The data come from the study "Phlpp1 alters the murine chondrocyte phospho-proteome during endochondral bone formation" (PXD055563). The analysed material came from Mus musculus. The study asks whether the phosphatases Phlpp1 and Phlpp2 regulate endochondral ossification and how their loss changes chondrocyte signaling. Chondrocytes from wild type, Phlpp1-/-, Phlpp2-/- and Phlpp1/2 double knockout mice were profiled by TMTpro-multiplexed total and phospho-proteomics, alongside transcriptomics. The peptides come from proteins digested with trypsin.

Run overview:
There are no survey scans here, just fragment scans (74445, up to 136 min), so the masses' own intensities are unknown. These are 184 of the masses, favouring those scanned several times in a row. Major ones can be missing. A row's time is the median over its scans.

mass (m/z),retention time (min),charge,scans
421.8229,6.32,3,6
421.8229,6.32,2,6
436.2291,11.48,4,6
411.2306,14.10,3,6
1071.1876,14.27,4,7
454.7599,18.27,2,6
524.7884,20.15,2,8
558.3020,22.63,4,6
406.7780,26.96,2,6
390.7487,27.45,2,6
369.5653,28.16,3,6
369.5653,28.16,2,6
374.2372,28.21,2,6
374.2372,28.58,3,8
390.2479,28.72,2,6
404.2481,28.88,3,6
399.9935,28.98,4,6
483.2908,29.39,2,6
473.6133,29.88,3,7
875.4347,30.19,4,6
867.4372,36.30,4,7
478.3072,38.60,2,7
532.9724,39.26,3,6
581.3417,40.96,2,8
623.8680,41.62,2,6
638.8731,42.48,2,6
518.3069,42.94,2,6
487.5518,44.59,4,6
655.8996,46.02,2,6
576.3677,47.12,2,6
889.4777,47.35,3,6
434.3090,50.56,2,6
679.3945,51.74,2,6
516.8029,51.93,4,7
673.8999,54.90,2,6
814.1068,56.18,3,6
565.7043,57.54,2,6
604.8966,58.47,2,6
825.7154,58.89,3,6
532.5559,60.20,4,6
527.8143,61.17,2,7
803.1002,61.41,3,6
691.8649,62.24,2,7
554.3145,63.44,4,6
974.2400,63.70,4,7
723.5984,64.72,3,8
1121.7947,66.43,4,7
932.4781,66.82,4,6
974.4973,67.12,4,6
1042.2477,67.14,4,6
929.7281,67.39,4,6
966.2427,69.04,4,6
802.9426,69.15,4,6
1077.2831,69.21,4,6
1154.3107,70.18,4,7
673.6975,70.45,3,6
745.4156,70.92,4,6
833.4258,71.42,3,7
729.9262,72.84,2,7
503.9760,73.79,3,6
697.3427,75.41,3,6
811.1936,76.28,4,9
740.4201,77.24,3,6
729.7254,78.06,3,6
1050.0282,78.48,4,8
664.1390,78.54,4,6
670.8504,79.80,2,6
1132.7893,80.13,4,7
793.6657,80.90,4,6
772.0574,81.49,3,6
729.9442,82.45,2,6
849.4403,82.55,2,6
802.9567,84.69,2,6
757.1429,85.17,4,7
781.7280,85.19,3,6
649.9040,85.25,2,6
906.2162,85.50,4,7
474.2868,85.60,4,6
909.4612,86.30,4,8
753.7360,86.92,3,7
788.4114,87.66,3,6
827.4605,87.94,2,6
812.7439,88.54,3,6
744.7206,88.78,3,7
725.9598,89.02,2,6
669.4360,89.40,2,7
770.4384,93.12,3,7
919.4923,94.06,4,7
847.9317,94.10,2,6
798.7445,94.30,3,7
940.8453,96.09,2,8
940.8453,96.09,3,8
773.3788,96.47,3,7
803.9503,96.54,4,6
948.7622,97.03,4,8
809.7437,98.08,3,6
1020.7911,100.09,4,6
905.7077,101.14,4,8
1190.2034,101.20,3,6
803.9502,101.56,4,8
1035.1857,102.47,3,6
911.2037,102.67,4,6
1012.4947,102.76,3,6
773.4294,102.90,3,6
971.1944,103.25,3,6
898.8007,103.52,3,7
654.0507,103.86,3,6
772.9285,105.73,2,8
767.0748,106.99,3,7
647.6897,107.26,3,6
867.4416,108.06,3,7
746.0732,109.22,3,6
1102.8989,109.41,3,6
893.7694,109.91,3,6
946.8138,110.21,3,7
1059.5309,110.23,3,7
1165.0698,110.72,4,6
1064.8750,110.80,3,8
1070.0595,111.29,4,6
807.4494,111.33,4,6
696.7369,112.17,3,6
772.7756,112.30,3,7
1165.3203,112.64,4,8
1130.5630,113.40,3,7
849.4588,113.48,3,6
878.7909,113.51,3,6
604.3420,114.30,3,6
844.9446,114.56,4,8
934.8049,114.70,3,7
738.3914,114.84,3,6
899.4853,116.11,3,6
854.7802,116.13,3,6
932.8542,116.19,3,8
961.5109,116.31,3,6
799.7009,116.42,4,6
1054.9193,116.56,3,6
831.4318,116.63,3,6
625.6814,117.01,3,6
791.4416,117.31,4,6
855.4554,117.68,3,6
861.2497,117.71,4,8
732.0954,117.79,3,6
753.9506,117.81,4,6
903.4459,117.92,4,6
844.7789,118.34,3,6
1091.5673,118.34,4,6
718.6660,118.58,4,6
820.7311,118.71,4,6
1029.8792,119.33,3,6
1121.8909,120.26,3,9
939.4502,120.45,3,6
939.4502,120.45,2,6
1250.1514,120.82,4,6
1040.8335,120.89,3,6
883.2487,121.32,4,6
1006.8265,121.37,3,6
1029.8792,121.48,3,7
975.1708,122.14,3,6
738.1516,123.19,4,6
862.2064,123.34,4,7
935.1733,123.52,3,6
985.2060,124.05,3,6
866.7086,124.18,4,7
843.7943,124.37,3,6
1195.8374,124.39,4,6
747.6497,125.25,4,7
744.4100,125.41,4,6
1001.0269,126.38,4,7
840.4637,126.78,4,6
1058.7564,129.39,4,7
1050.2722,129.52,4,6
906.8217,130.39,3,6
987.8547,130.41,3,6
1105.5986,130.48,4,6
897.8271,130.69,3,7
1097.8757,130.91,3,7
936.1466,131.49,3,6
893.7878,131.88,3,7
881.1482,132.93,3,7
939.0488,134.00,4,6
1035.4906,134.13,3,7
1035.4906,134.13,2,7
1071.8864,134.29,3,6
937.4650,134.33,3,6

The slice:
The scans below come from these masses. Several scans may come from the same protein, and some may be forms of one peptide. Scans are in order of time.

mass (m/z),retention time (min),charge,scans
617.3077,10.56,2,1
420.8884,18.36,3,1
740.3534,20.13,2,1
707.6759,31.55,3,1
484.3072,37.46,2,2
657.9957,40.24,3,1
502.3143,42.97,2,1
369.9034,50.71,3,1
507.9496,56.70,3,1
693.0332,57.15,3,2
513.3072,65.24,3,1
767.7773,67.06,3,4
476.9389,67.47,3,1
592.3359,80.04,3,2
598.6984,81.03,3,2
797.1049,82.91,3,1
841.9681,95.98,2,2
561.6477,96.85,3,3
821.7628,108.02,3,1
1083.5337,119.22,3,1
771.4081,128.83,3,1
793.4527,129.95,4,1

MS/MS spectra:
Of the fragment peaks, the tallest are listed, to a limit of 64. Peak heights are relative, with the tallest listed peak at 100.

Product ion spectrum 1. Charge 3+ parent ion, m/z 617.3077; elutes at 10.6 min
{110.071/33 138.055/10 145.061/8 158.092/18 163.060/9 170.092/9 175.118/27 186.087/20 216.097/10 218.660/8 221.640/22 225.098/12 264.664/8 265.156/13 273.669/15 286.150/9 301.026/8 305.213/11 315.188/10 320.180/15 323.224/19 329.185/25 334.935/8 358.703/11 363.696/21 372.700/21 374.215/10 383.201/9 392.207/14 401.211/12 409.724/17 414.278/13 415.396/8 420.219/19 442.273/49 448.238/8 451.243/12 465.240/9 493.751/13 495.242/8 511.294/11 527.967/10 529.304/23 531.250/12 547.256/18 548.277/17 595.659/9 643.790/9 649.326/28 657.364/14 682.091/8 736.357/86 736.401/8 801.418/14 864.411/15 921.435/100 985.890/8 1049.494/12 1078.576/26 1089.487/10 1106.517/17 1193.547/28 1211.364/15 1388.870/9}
Peptide: [TMTpro]-HSQSGQGQSTQTGSR
Chance of being right: 0.99
From: Filaggrin-2 (FLG2, Q5D862, Homo sapiens), a common contaminant
Peak labels:
ion	m/z
imm. H	110.071
int SG	145.061
y1-NH3	158.092
y1	175.118
int GQ	186.087
int SQ	216.097
b1++	221.640
b2++	265.156
intact tag	305.213
b3-H2O++	320.180
b3++	329.185
b4-H2O++	363.696
b4++	372.700
b5-H2O++	392.207
b5++	401.211
a1	414.278
y4	420.219
b1	442.273
b6++	465.240
b7++	493.751
b2-H2O	511.294
b2	529.304
y5-NH3	531.250
y5	548.277
y6	649.326
b3	657.364
y7	736.357
b5	801.418
y8	864.411
y9	921.435
y10	1049.494
y11-NH3	1089.487
y11	1106.517
y12	1193.547

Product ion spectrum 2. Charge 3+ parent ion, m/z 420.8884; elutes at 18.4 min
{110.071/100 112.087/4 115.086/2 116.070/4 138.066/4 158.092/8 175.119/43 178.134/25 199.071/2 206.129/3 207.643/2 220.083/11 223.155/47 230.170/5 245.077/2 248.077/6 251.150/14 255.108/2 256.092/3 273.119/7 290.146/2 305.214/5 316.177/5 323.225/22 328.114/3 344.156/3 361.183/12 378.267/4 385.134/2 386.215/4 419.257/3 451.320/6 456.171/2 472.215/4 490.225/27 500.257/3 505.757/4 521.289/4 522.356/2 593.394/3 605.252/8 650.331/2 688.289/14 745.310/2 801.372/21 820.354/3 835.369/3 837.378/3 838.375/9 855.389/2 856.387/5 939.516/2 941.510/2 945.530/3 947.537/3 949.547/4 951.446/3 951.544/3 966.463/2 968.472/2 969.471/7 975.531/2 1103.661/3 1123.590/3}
Peptide: [TMTpro]-HITDEADR
Chance of being right: 0.99
From: Tropomyosin alpha-4 chain (Tpm4, Q6IRU2)
Peak labels:
ion	m/z
imm. H	110.071
imm. R-NH3	112.087
y1-NH3	158.092
y1	175.119
int DE	245.077
y2-NH3	273.119
y2	290.146
intact tag	305.214
y3-NH3	344.156
y3	361.183
b4++	386.215
y4-H2O	472.215
y4	490.225
y5	605.252
y6-H2O	688.289
y7-H2O	801.372

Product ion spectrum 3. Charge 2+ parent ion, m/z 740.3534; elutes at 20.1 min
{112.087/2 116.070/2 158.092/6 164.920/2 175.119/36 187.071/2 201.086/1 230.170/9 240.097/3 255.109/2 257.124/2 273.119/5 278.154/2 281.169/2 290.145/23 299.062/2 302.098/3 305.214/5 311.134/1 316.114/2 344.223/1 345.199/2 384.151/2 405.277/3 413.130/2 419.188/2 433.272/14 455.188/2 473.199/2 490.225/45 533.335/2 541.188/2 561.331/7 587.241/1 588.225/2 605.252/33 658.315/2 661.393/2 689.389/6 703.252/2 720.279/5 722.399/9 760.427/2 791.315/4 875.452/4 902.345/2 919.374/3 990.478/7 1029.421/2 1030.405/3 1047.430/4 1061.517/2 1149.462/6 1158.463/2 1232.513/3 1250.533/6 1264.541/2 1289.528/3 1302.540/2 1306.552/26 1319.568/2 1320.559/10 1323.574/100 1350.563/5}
Peptide: [TMTpro]-QQQADDAEDR
Chance of being right: 0.99
From: Tropomyosin alpha-4 chain (Tpm4, Q6IRU2)
Peak labels:
ion	m/z
imm. R-NH3	112.087
y1-NH3	158.092
y1	175.119
int AD	187.071
int AE	201.086
int QQ	257.124
y2-NH3	273.119
y2	290.145
int ADD	302.098
intact tag	305.214
int DAE	316.114
a1	405.277
y3	419.188
b1	433.272
y4-NH3	473.199
y4	490.225
a2	533.335
b2	561.331
y5-H2O	587.241
y5-NH3	588.225
y5	605.252
a3	661.393
b3	689.389
y6-NH3	703.252
y6	720.279
b4	760.427
y7	791.315
b5	875.452
y8-NH3	902.345
y8	919.374
b6	990.478
y9-H2O	1029.421
y9-NH3	1030.405
y9	1047.430
b7	1061.517

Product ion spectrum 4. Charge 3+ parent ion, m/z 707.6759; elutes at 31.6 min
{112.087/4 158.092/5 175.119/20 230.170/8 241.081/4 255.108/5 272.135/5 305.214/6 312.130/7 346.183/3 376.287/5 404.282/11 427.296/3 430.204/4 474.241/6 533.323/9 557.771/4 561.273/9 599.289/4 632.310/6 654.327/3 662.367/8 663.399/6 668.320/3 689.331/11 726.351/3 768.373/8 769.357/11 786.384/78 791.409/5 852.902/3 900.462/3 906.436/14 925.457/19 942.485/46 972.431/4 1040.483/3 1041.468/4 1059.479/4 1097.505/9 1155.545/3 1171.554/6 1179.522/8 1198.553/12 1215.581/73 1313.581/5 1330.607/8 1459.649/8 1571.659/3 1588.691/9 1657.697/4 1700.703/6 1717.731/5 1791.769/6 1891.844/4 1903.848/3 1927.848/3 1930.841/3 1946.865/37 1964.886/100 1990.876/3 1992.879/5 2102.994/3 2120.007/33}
Peptide: [TMTpro]-VEEEDTGDRPGASGAGNR
Chance of being right: 0.99
From: EH domain binding protein 1-like 1 (Ehbp1l1, E9QP49)
Peak labels:
ion	m/z
imm. R-NH3	112.087
y1-NH3	158.092
y1	175.119
y2-NH3	272.135
intact tag	305.214
y3	346.183
a1	376.287
b1	404.282
int TGDR	430.204
y5	474.241
b2	533.323
y12++	557.771
y6	561.273
y13-H2O++	599.289
y7	632.310
b3	662.367
b9++	668.320
y8	689.331
y9-H2O	768.373
y9-NH3	769.357
y9	786.384
b4	791.409
b14++	852.902
b5	906.436
y10-NH3	925.457
y10	942.485
y11-NH3	1040.483
y12-NH3	1097.505
b8	1179.522
y13-NH3	1198.553
y13	1215.581
y14-NH3	1313.581
y14	1330.607
y15	1459.649
y16-NH3	1571.659
y16	1588.691
y17-NH3	1700.703
y17	1717.731

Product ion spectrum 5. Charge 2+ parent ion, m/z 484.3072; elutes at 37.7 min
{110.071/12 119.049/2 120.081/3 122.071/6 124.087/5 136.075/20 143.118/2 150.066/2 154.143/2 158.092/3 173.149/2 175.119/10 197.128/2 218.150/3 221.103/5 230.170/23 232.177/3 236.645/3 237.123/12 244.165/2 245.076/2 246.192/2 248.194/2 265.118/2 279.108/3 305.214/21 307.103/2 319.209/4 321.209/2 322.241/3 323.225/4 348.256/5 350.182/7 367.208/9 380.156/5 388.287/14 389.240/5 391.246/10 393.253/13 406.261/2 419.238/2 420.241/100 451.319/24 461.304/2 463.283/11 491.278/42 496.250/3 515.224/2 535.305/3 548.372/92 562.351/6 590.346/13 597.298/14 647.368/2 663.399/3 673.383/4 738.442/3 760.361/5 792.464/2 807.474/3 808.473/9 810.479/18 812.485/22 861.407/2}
Peptide: unknown

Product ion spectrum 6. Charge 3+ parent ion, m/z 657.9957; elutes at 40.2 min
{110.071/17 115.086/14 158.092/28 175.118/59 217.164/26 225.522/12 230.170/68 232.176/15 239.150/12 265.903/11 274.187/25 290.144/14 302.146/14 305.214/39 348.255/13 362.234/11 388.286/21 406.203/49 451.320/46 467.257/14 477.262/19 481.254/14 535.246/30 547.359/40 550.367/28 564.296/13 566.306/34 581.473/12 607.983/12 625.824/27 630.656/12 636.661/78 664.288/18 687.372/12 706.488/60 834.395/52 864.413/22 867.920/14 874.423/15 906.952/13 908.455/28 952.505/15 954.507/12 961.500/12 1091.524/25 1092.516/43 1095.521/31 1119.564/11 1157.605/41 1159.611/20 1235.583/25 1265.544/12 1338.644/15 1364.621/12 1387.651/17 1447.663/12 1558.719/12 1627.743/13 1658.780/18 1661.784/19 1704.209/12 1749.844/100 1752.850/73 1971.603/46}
Peptide: [TMTpro]-RM[Oxidation]EGSGSLGLEESGSR
Chance of being right: 0.99
From: Nuclear inhibitor of protein phosphatase 1 (Ppp1r8, Q8R3G1)
Peak labels:
ion	m/z
y1-NH3	158.092
y1	175.118
y3-NH3	302.146
intact tag	305.214
y4	406.203
y5	535.246
p-CH4SO+++	636.661
y6	664.288
y8	834.395
b5-NH3	864.413
b7-CH4SO	961.500
y11	1091.524
y13	1235.583
y14	1364.621
y15-CH4SO	1447.663

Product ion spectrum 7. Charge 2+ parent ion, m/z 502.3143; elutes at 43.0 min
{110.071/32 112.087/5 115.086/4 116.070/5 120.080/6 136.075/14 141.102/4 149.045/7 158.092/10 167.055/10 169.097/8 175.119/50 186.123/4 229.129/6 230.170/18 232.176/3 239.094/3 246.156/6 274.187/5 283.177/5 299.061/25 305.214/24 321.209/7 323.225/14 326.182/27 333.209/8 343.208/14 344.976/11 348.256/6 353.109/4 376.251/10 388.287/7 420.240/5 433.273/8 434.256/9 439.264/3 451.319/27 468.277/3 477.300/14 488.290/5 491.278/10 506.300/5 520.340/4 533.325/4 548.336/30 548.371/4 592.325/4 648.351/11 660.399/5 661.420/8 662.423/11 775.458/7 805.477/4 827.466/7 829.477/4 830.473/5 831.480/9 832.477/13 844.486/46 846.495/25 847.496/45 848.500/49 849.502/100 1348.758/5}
Peptide: [TMTpro]-ATALPAR
Chance of being right: 0.98
From: Pre-mRNA-splicing factor SYF1 (Xab2, Q9DCD2)
Peak labels:
ion	m/z
imm. R-NH3	112.087
y1-NH3	158.092
y1	175.119
y2-NH3	229.129
y2	246.156
intact tag	305.214
y3-NH3	326.182
y3	343.208
a1	348.256
b1	376.251
y4-NH3	439.264
b2	477.300
a3	520.340
b3	548.336
b4	661.420

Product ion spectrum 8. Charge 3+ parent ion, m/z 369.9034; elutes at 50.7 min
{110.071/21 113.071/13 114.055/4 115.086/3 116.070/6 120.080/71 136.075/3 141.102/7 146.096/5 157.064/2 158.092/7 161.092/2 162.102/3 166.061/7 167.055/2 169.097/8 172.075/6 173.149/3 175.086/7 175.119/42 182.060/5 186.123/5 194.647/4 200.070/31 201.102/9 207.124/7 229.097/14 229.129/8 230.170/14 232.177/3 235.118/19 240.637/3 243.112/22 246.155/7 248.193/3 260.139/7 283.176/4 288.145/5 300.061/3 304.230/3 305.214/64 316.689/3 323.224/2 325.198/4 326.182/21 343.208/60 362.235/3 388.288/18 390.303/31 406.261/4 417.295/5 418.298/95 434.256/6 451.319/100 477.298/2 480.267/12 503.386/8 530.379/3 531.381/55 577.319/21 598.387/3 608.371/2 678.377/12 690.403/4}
Peptide: [TMTpro]-LLPHPAR
Chance of being right: 0.99
From: Tsukushi (Tsku, Q8CBR6)
Peak labels:
ion	m/z
imm. H	110.071
int PA-CO	141.102
y1-NH3	158.092
int PA	169.097
y1	175.119
int PH-CO	207.124
y2-NH3	229.129
int PH	235.118
y4++	240.637
y2	246.155
intact tag	305.214
y3-H2O	325.198
y3-NH3	326.182
y3	343.208
a1	390.303
b1	418.298
y4	480.267
a2	503.386
b2	531.381
y5	577.319
y6	690.403

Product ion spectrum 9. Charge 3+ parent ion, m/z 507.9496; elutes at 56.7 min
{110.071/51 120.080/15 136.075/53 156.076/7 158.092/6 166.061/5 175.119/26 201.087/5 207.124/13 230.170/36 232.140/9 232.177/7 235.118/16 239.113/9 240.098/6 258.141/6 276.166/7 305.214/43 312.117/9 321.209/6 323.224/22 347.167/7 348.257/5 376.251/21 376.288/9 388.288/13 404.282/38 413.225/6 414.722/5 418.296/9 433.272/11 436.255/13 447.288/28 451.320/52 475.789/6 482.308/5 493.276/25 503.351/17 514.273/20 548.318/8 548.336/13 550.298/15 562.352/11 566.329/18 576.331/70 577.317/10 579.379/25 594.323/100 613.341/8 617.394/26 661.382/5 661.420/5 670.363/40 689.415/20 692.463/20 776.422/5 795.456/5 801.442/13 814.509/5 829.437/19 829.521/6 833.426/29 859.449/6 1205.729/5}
Peptide: [TMTpro]-AAEIYGVTHTR
Chance of being right: 0.99
From: Pre-mRNA-splicing factor SYF1 (Xab2, Q9DCD2)
Peak labels:
ion	m/z
imm. H	110.071
imm. Y	136.075
y1-NH3	158.092
y1	175.119
y2	276.166
intact tag	305.214
a1	348.257
b1	376.251
y3	413.225
b2	447.288
y4	514.273
a3	548.336
b3	576.331
y5	613.341
a4	661.420
y6	670.363
b4	689.415
y7	833.426

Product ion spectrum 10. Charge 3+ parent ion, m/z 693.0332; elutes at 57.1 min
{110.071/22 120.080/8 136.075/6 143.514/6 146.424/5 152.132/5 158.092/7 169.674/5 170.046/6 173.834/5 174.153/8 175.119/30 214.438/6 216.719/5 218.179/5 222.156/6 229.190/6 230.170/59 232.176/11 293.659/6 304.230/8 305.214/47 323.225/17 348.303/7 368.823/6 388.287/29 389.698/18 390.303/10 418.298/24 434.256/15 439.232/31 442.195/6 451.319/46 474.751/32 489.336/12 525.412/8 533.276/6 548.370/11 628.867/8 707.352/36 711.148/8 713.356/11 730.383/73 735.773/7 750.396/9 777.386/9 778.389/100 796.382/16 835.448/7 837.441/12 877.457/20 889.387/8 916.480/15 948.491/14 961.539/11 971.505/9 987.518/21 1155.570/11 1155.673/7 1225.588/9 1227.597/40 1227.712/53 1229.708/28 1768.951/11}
Peptide: [TMTpro]-EESGAVAAAASVPAQSTAR
Chance of being right: 0.99
From: Apoptosis-associated speck-like protein containing a CARD (Pycard, Q9EPB4)
Peak labels:
ion	m/z
y1-NH3	158.092
y1	175.119
intact tag	305.214
b1	434.256
b4	707.352
y7-NH3	713.356
y7	730.383
a5	750.396
b5	778.389
b6	877.457
y9	916.480
b7	948.491
y10	987.518

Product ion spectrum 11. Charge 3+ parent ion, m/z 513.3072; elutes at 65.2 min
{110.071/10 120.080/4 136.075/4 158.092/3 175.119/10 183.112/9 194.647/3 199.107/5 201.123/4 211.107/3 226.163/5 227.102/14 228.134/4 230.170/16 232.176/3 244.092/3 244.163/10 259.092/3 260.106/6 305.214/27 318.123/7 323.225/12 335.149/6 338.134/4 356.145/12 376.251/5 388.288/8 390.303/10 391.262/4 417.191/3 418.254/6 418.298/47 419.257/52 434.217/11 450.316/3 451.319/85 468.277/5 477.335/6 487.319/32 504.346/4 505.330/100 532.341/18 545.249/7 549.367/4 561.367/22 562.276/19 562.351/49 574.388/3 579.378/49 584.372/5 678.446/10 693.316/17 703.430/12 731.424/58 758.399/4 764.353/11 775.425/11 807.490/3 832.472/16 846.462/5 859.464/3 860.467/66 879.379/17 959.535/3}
Peptide: [TMTpro]-LSPEEVQK[TMTpro]
Chance of being right: 0.99
From: Mitochondrial import inner membrane translocase subunit TIM16 (Pam16, Q9CQV1)
Peak labels:
ion	m/z
int PE-CO	199.107
y1++	226.163
int PE	227.102
int VQ	228.134
int EE	259.092
intact tag	305.214
int PEE-H2O	338.134
int PEE	356.145
a1	390.303
b1	418.298
y1	451.319
a2	477.335
b2-H2O	487.319
b2	505.330
y2-H2O	561.367
y2-NH3	562.351
a3	574.388
y2	579.378
b3-H2O	584.372
y3	678.446
a4	703.430
b4	731.424
y4	807.490
a5	832.472
b5	860.467
b6	959.535

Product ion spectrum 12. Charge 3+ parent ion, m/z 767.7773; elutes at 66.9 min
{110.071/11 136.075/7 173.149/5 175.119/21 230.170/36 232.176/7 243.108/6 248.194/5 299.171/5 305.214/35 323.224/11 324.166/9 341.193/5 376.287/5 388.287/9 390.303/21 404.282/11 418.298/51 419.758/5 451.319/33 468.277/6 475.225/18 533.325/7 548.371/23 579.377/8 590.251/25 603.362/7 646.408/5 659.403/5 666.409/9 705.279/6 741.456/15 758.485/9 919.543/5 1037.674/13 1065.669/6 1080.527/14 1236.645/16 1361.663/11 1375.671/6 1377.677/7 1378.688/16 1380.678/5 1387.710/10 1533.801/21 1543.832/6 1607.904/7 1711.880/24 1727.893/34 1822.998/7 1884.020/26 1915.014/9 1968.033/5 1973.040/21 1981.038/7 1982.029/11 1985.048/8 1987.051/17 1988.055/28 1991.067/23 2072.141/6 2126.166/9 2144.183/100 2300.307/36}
Peptide: [TMTpro]-LPSRPPLPGSGGSQSGAK[TMTpro]
Chance of being right: 0.90
From: Protein phosphatase methylesterase 1 (Ppme1, Q8BVQ5)
Peak labels:
ion	m/z
intact tag	305.214
int PSR	341.193
a1	390.303
b1	418.298
b5-NH3++	419.758
y1	451.319
y3	579.377
y4	666.409
b4-NH3	741.456
b4	758.485
a7	1037.674
b7	1065.669
y11	1236.645
y14	1543.832
y17	1884.020

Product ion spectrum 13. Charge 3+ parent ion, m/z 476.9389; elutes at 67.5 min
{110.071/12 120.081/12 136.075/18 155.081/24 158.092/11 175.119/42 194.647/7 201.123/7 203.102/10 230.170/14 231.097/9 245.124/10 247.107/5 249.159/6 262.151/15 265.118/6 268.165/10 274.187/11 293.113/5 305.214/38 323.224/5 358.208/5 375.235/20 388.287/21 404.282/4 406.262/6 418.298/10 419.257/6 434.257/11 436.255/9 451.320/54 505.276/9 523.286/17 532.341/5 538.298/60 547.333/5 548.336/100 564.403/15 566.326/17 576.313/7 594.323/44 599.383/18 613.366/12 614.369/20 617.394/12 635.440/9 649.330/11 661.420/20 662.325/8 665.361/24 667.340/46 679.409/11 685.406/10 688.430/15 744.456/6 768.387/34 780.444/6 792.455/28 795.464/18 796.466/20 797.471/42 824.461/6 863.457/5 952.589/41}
Peptide: K[TMTpro]DLTEYLSR
Chance of being right: 0.90
Competing matches: [TMTpro]-KDLTEYLSR (0.10)
From: Heterogeneous nuclear ribonucleoprotein D-like (Hnrnpdl, Q9Z130)
Peak labels under the best match:
ion	m/z
imm. Y	136.075
y1-NH3	158.092
y1	175.119
y2-NH3	245.124
y2	262.151
intact tag	305.214
y3-NH3	358.208
y3	375.235
y4	538.298
b2	548.336
y5-H2O	649.330
b3	661.420
y5	667.340
b4-H2O	744.456
y6	768.387
y7-H2O	863.457

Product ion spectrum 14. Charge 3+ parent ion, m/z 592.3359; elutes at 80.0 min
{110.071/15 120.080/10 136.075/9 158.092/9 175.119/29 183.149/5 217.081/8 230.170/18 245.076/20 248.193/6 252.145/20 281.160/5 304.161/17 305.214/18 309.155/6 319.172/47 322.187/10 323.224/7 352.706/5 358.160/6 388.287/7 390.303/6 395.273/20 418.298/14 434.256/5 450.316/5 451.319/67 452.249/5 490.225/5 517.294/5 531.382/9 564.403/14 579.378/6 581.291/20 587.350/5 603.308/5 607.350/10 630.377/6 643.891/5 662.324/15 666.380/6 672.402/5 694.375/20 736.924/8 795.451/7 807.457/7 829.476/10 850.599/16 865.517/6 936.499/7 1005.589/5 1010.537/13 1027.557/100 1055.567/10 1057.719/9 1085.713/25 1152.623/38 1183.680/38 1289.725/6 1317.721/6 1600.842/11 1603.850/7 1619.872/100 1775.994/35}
Peptide: [TMTpro]-M[Oxidation]EILEM[Oxidation]QLK[TMTpro]
Chance of being right: 0.90
From: Tropomyosin alpha-4 chain (Tpm4, Q6IRU2)
Peak labels:
ion	m/z
intact tag	305.214
y1	451.319
b1	452.249
b2-CH4SO	517.294
y2	564.403
b2	581.291
b3-CH4SO	630.377
a3	666.380
b3	694.375
b4	807.457
b5	936.499

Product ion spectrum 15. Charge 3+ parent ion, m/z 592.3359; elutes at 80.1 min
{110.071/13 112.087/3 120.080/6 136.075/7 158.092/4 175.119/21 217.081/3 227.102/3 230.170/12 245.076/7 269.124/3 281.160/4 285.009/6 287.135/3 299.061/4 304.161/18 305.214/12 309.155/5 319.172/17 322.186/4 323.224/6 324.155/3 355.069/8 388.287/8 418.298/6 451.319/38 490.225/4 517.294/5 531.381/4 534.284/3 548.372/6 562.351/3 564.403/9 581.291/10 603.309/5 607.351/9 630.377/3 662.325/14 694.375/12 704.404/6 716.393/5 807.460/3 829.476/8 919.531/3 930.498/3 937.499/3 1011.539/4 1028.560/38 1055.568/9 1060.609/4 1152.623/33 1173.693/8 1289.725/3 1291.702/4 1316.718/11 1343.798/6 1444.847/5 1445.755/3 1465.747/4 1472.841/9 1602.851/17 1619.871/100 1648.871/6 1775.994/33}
The same precursor as scan 14 and at about the same time. Recurring here: scan 14's b2, b3, b4, y1 and y2.
Peptide: [TMTpro]-M[Oxidation]EILEM[Oxidation]QLK[TMTpro]
Chance of being right: 0.90
From: Tropomyosin alpha-4 chain (Tpm4, Q6IRU2)
Peak labels:
ion	m/z
intact tag	305.214
y1	451.319
b2-CH4SO	517.294
y2	564.403
b2	581.291
b3-CH4SO	630.377
b3	694.375
b4	807.460

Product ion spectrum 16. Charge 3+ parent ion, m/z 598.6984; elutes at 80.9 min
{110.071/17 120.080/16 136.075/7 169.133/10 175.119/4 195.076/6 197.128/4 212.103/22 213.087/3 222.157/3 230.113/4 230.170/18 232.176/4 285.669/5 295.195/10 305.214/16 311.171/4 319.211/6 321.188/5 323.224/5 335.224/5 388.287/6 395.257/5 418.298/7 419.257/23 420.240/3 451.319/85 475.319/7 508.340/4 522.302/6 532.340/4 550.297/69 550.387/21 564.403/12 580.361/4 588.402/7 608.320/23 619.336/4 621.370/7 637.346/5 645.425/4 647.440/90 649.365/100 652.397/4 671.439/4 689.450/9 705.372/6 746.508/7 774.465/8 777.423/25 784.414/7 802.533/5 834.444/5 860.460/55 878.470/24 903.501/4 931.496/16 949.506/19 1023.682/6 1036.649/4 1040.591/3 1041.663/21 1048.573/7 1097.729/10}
Peptide: [TMTpro]-NMVQTAVVPVK[TMTpro]
Chance of being right: 0.99
From: Nuclear inhibitor of protein phosphatase 1 (Ppp1r8, Q8R3G1)
Peak labels:
ion	m/z
int VP-CO	169.133
int VP	197.128
int QT-H2O	212.103
int QT	230.113
intact tag	305.214
b1	419.257
y1	451.319
a2	522.302
b2	550.297
y2	550.387
a3	621.370
y3	647.440
b3	649.365
y4	746.508
b4	777.423
b5-H2O	860.460
b5	878.470
b6-H2O	931.496
b6	949.506
b7	1048.573

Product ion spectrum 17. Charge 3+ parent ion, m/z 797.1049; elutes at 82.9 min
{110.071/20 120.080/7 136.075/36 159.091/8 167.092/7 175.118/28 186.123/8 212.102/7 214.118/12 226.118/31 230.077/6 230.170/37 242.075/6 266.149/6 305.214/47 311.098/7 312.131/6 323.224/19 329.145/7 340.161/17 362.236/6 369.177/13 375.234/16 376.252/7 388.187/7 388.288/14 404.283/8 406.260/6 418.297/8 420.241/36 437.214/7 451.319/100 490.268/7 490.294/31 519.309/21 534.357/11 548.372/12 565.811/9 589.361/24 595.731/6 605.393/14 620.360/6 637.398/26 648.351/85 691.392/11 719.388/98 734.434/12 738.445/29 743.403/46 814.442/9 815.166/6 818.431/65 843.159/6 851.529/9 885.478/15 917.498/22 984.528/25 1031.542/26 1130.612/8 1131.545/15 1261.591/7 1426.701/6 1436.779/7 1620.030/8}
Peptide: [TMTpro]-DVEAPPAPQNSQLTWK[TMTpro]
Chance of being right: 0.99
From: Striatin-3 (Strn3, Q9ERG2)
Peak labels:
ion	m/z
imm. W	159.091
int APP	266.149
intact tag	305.214
int PQN	340.161
b1	420.241
y1	451.319
y5++	490.294
b2	519.309
a3	620.360
y2	637.398
b3	648.351
a4	691.392
b4	719.388
y3	738.445
y4	851.529
b7	984.528
Probably mixed in: [TMTpro]-GQVGGDVNVEMDAAPGVDLSR, 3+, precursor 797.40. Ions: y1 175.118, y3 375.234, b3 589.361, y7 743.403, y8 814.442, b6 818.431, y9 885.478, b7 917.498, b8 1031.542, b9 1130.612, y11 1131.545

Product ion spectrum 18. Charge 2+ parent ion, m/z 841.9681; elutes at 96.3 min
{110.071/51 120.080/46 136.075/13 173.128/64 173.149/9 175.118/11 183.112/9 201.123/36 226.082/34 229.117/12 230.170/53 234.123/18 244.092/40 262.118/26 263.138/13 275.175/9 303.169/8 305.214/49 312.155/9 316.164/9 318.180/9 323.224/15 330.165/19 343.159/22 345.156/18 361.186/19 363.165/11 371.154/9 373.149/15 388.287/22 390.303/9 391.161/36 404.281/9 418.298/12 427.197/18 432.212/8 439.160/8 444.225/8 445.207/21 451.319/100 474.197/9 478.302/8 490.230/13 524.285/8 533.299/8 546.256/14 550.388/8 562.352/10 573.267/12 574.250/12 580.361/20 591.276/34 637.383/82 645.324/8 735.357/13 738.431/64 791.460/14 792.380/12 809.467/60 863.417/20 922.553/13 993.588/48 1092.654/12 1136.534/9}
Peptide: TVENFVALATGEK[TMTpro]
Chance of being right: 0.99
From: Peptidyl-prolyl cis-trans isomerase C (Ppic, P30412)
Peak labels:
ion	m/z
imm. F	120.080
a2	173.128
b2-H2O	183.112
b2	201.123
int EN-H2O	226.082
int VE	229.117
int NF-CO	234.123
int EN	244.092
int NF	262.118
intact tag	305.214
b3-H2O	312.155
int FVA	318.180
b3	330.165
int VEN	343.159
int NFV	361.186
int ENF-H2O	373.149
int ENF	391.161
y1	451.319
int VENF	490.230
y2-H2O	562.352
b5-H2O	573.267
b5-NH3	574.250
y2	580.361
b5	591.276
y3	637.383
y4	738.431
y5-H2O	791.460
y5	809.467
y6	922.553
y7	993.588
y8	1092.654

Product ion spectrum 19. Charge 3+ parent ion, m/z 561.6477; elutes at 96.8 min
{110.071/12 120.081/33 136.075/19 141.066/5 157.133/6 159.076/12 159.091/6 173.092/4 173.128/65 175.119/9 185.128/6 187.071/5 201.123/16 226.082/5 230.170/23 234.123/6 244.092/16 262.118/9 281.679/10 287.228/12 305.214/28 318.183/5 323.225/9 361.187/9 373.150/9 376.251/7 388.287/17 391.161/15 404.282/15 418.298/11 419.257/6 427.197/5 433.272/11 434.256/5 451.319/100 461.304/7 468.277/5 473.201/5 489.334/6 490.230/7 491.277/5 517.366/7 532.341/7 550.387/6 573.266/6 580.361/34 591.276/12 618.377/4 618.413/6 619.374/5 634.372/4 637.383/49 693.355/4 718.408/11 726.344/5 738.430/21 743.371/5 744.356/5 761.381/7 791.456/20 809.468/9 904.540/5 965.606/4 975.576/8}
Same neutral mass as scan 18, at another charge. Shared peaks include scan 18's b2, b5, y1, y2, y3, y4 and y5.
Peptide: TVENFVALATGEK[TMTpro]
Chance of being right: 0.99
From: Peptidyl-prolyl cis-trans isomerase C (Ppic, P30412)
Peak labels:
ion	m/z
imm. F	120.081
int TG-H2O	141.066
int AL-CO	157.133
int TG	159.076
int AT	173.092
a2	173.128
int AL	185.128
int GE	187.071
b2	201.123
int EN-H2O	226.082
int NF-CO	234.123
int EN	244.092
int NF	262.118
y2-H2O++	281.679
intact tag	305.214
int FVA	318.183
int NFV	361.187
int ENF-H2O	373.150
int ENF	391.161
y1	451.319
int VENF	490.230
b5-H2O	573.266
y2	580.361
b5	591.276
y3-H2O	619.374
y3	637.383
y4	738.430
b7-H2O	743.371
b7-NH3	744.356
b7	761.381
y5	809.468
y6-H2O	904.540
y7-H2O	975.576

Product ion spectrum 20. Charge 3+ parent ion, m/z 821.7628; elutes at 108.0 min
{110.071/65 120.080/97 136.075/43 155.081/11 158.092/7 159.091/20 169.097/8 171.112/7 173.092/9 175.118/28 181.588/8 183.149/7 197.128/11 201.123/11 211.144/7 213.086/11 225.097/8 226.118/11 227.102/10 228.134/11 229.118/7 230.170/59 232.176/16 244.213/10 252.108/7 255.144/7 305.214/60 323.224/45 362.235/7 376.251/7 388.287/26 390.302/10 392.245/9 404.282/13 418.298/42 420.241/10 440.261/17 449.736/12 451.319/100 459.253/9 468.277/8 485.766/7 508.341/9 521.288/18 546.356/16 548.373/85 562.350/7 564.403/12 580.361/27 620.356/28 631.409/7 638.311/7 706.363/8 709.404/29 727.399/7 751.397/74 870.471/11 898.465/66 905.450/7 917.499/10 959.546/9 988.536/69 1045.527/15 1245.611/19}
Peptide: [TMTpro]-SEVMFFAEATSHLEEK[TMTpro]
Chance of being right: 0.99
From: WD repeat-containing protein 3 (Wdr3, Q8BHB4)
Peak labels:
ion	m/z
imm. H	110.071
imm. F	120.080
intact tag	305.214
b1	392.245
y1	451.319
b2	521.288
y2-H2O	562.350
y2	580.361
b3	620.356
y3	709.404
b4	751.397
a5	870.471
b5	898.465
y5	959.546
b6	1045.527
b8	1245.611

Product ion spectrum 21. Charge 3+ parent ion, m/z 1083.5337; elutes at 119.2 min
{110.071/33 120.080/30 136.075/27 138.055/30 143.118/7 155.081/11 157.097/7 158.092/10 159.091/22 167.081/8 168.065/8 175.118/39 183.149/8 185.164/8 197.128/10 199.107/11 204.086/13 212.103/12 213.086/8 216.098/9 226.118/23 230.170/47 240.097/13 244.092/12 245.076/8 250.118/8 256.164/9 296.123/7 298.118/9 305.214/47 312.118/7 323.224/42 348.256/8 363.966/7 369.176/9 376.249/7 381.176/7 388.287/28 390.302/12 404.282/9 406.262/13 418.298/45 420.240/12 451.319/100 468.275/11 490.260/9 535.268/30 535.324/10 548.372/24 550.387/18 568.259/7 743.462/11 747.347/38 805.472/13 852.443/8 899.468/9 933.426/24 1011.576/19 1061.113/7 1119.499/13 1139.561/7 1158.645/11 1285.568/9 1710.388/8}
Peptide: [TMTpro]-DDPDWWQGETN[Deamidated]GLTGLFPSNYVK[TMTpro]
Chance of being right: 0.85
From: Intersectin-2 (Itsn2, Q9Z0R6)
Peak labels:
ion	m/z
imm. F	120.080
imm. Y	136.075
imm. W	159.091
intact tag	305.214
b1	420.240
y1	451.319
b2	535.268
y2	550.387
b4	747.347
b5	933.426
y6	1011.576
b6	1119.499
y7	1158.645

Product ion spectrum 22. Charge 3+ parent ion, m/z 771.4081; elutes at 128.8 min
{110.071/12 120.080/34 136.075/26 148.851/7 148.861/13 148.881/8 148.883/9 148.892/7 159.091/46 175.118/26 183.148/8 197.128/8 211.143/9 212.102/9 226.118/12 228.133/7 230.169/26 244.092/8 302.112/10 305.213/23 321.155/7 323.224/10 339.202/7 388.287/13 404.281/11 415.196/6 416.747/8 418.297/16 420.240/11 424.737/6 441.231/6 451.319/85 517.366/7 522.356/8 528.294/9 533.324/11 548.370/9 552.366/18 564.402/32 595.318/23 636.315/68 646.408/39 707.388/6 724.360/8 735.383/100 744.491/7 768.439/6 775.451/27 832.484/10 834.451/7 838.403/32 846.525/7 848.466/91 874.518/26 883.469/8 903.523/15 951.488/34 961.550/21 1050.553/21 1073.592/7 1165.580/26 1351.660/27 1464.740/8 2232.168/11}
Peptide: [TMTpro]-DTDVIIWDVINESGLYR
Chance of being right: 0.99
From: WD repeat-containing protein 3 (Wdr3, Q8BHB4)
Peak labels:
ion	m/z
imm. Y	136.075
imm. W	159.091
y1	175.118
int IN	228.133
int NE	244.092
int WD	302.112
intact tag	305.213
y2-NH3	321.155
int IWD	415.196
b1	420.240
y5	595.318
b3	636.315
a4	707.388
y6	724.360
b4	735.383
y7	838.403
b5	848.466
y8	951.488
b6	961.550
y9	1050.553
y10	1165.580
y11	1351.660
y12	1464.740

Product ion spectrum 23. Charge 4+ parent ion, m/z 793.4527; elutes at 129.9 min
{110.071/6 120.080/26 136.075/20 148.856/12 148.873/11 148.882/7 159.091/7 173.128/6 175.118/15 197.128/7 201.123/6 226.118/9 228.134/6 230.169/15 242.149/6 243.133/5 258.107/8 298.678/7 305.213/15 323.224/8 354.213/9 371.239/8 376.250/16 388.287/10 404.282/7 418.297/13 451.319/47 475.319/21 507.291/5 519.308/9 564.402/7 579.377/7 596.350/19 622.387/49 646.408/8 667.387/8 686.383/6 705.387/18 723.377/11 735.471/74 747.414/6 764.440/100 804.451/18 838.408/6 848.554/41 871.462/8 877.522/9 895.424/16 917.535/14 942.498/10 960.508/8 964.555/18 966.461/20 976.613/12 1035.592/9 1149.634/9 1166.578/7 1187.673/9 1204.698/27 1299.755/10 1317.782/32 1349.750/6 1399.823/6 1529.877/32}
Peptide: [TMTpro]-AVFLLQNNLVELYSLNASLPAPQPVR
Chance of being right: 0.99
From: WD repeat-containing protein 3 (Wdr3, Q8BHB4)
Peak labels:
ion	m/z
imm. F	120.080
imm. Y	136.075
int SL-CO	173.128
y1	175.118
int PV	197.128
int SL	201.123
int PQ	226.118
int NL	228.134
int LQ	242.149
int EL	243.133
y5++	298.678
intact tag	305.213
y3-NH3	354.213
y3	371.239
b1	376.250
b2	475.319
y5	596.350
b3	622.387
y6	667.387
b4	735.471
y7-NH3	747.414
y7	764.440
y15-H2O++	804.451
b5	848.554
y8	877.522
y9	964.555
b6	976.613
y10	1035.592
y11	1149.634
b8-NH3	1187.673
b8	1204.698
b9	1317.782
y13	1349.750
b10-NH3	1399.823

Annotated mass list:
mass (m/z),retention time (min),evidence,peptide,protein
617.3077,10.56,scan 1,[TMTpro]-HSQSGQGQSTQTGSR,"FLG2 of Homo sapiens, a contaminant"
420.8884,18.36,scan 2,[TMTpro]-HITDEADR,Tpm4
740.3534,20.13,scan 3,[TMTpro]-QQQADDAEDR,Tpm4
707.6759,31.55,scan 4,[TMTpro]-VEEEDTGDRPGASGAGNR,Ehbp1l1
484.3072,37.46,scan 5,unassigned,-
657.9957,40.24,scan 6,[TMTpro]-RM[Oxidation]EGSGSLGLEESGSR,Ppp1r8
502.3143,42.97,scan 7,[TMTpro]-ATALPAR,Xab2
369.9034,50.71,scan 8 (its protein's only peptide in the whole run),[TMTpro]-LLPHPAR,Tsku (rests on one peptide)
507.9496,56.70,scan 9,[TMTpro]-AAEIYGVTHTR,Xab2
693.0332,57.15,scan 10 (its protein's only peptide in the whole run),[TMTpro]-EESGAVAAAASVPAQSTAR,Pycard (rests on one peptide)
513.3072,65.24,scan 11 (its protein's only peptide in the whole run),[TMTpro]-LSPEEVQK[TMTpro],Pam16 (rests on one peptide)
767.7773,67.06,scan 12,[TMTpro]-LPSRPPLPGSGGSQSGAK[TMTpro],Ppme1
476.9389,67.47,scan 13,K[TMTpro]DLTEYLSR (site uncertain),Hnrnpdl
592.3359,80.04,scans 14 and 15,[TMTpro]-M[Oxidation]EILEM[Oxidation]QLK[TMTpro],Tpm4
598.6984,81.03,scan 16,[TMTpro]-NMVQTAVVPVK[TMTpro],Ppp1r8
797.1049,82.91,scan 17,[TMTpro]-DVEAPPAPQNSQLTWK[TMTpro],Strn3
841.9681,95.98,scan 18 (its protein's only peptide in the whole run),TVENFVALATGEK[TMTpro],Ppic (rests on one peptide)
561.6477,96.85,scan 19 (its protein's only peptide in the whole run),TVENFVALATGEK[TMTpro],Ppic (rests on one peptide)
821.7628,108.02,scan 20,[TMTpro]-SEVMFFAEATSHLEEK[TMTpro],Wdr3
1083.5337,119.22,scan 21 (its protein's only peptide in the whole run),[TMTpro]-DDPDWWQGETN[Deamidated]GLTGLFPSNYVK[TMTpro],Itsn2 (rests on one peptide)
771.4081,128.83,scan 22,[TMTpro]-DTDVIIWDVINESGLYR,Wdr3
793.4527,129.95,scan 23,[TMTpro]-AVFLLQNNLVELYSLNASLPAPQPVR,Wdr3

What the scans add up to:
- Scans 2, 3, 14 and 15: 3 peptides of Tropomyosin alpha-4 chain (Tpm4, Q6IRU2). These scans cover residues 18-27, 105-113 and 117-124 of its 248 residues.
- Scans 6 and 16: 2 peptides of Nuclear inhibitor of protein phosphatase 1 (Ppp1r8, Q8R3G1). These scans cover residues 224-234 and 237-252 of its 351 residues.
- Scans 7 and 9: 2 peptides of Pre-mRNA-splicing factor SYF1 (Xab2, Q9DCD2). These scans cover residues 459-465 and 639-649 of its 855 residues.
- Scans 20, 22 and 23: 3 peptides of WD repeat-containing protein 3 (Wdr3, Q8BHB4). These scans cover residues 128-144, 379-404 and 912-927 of its 942 residues.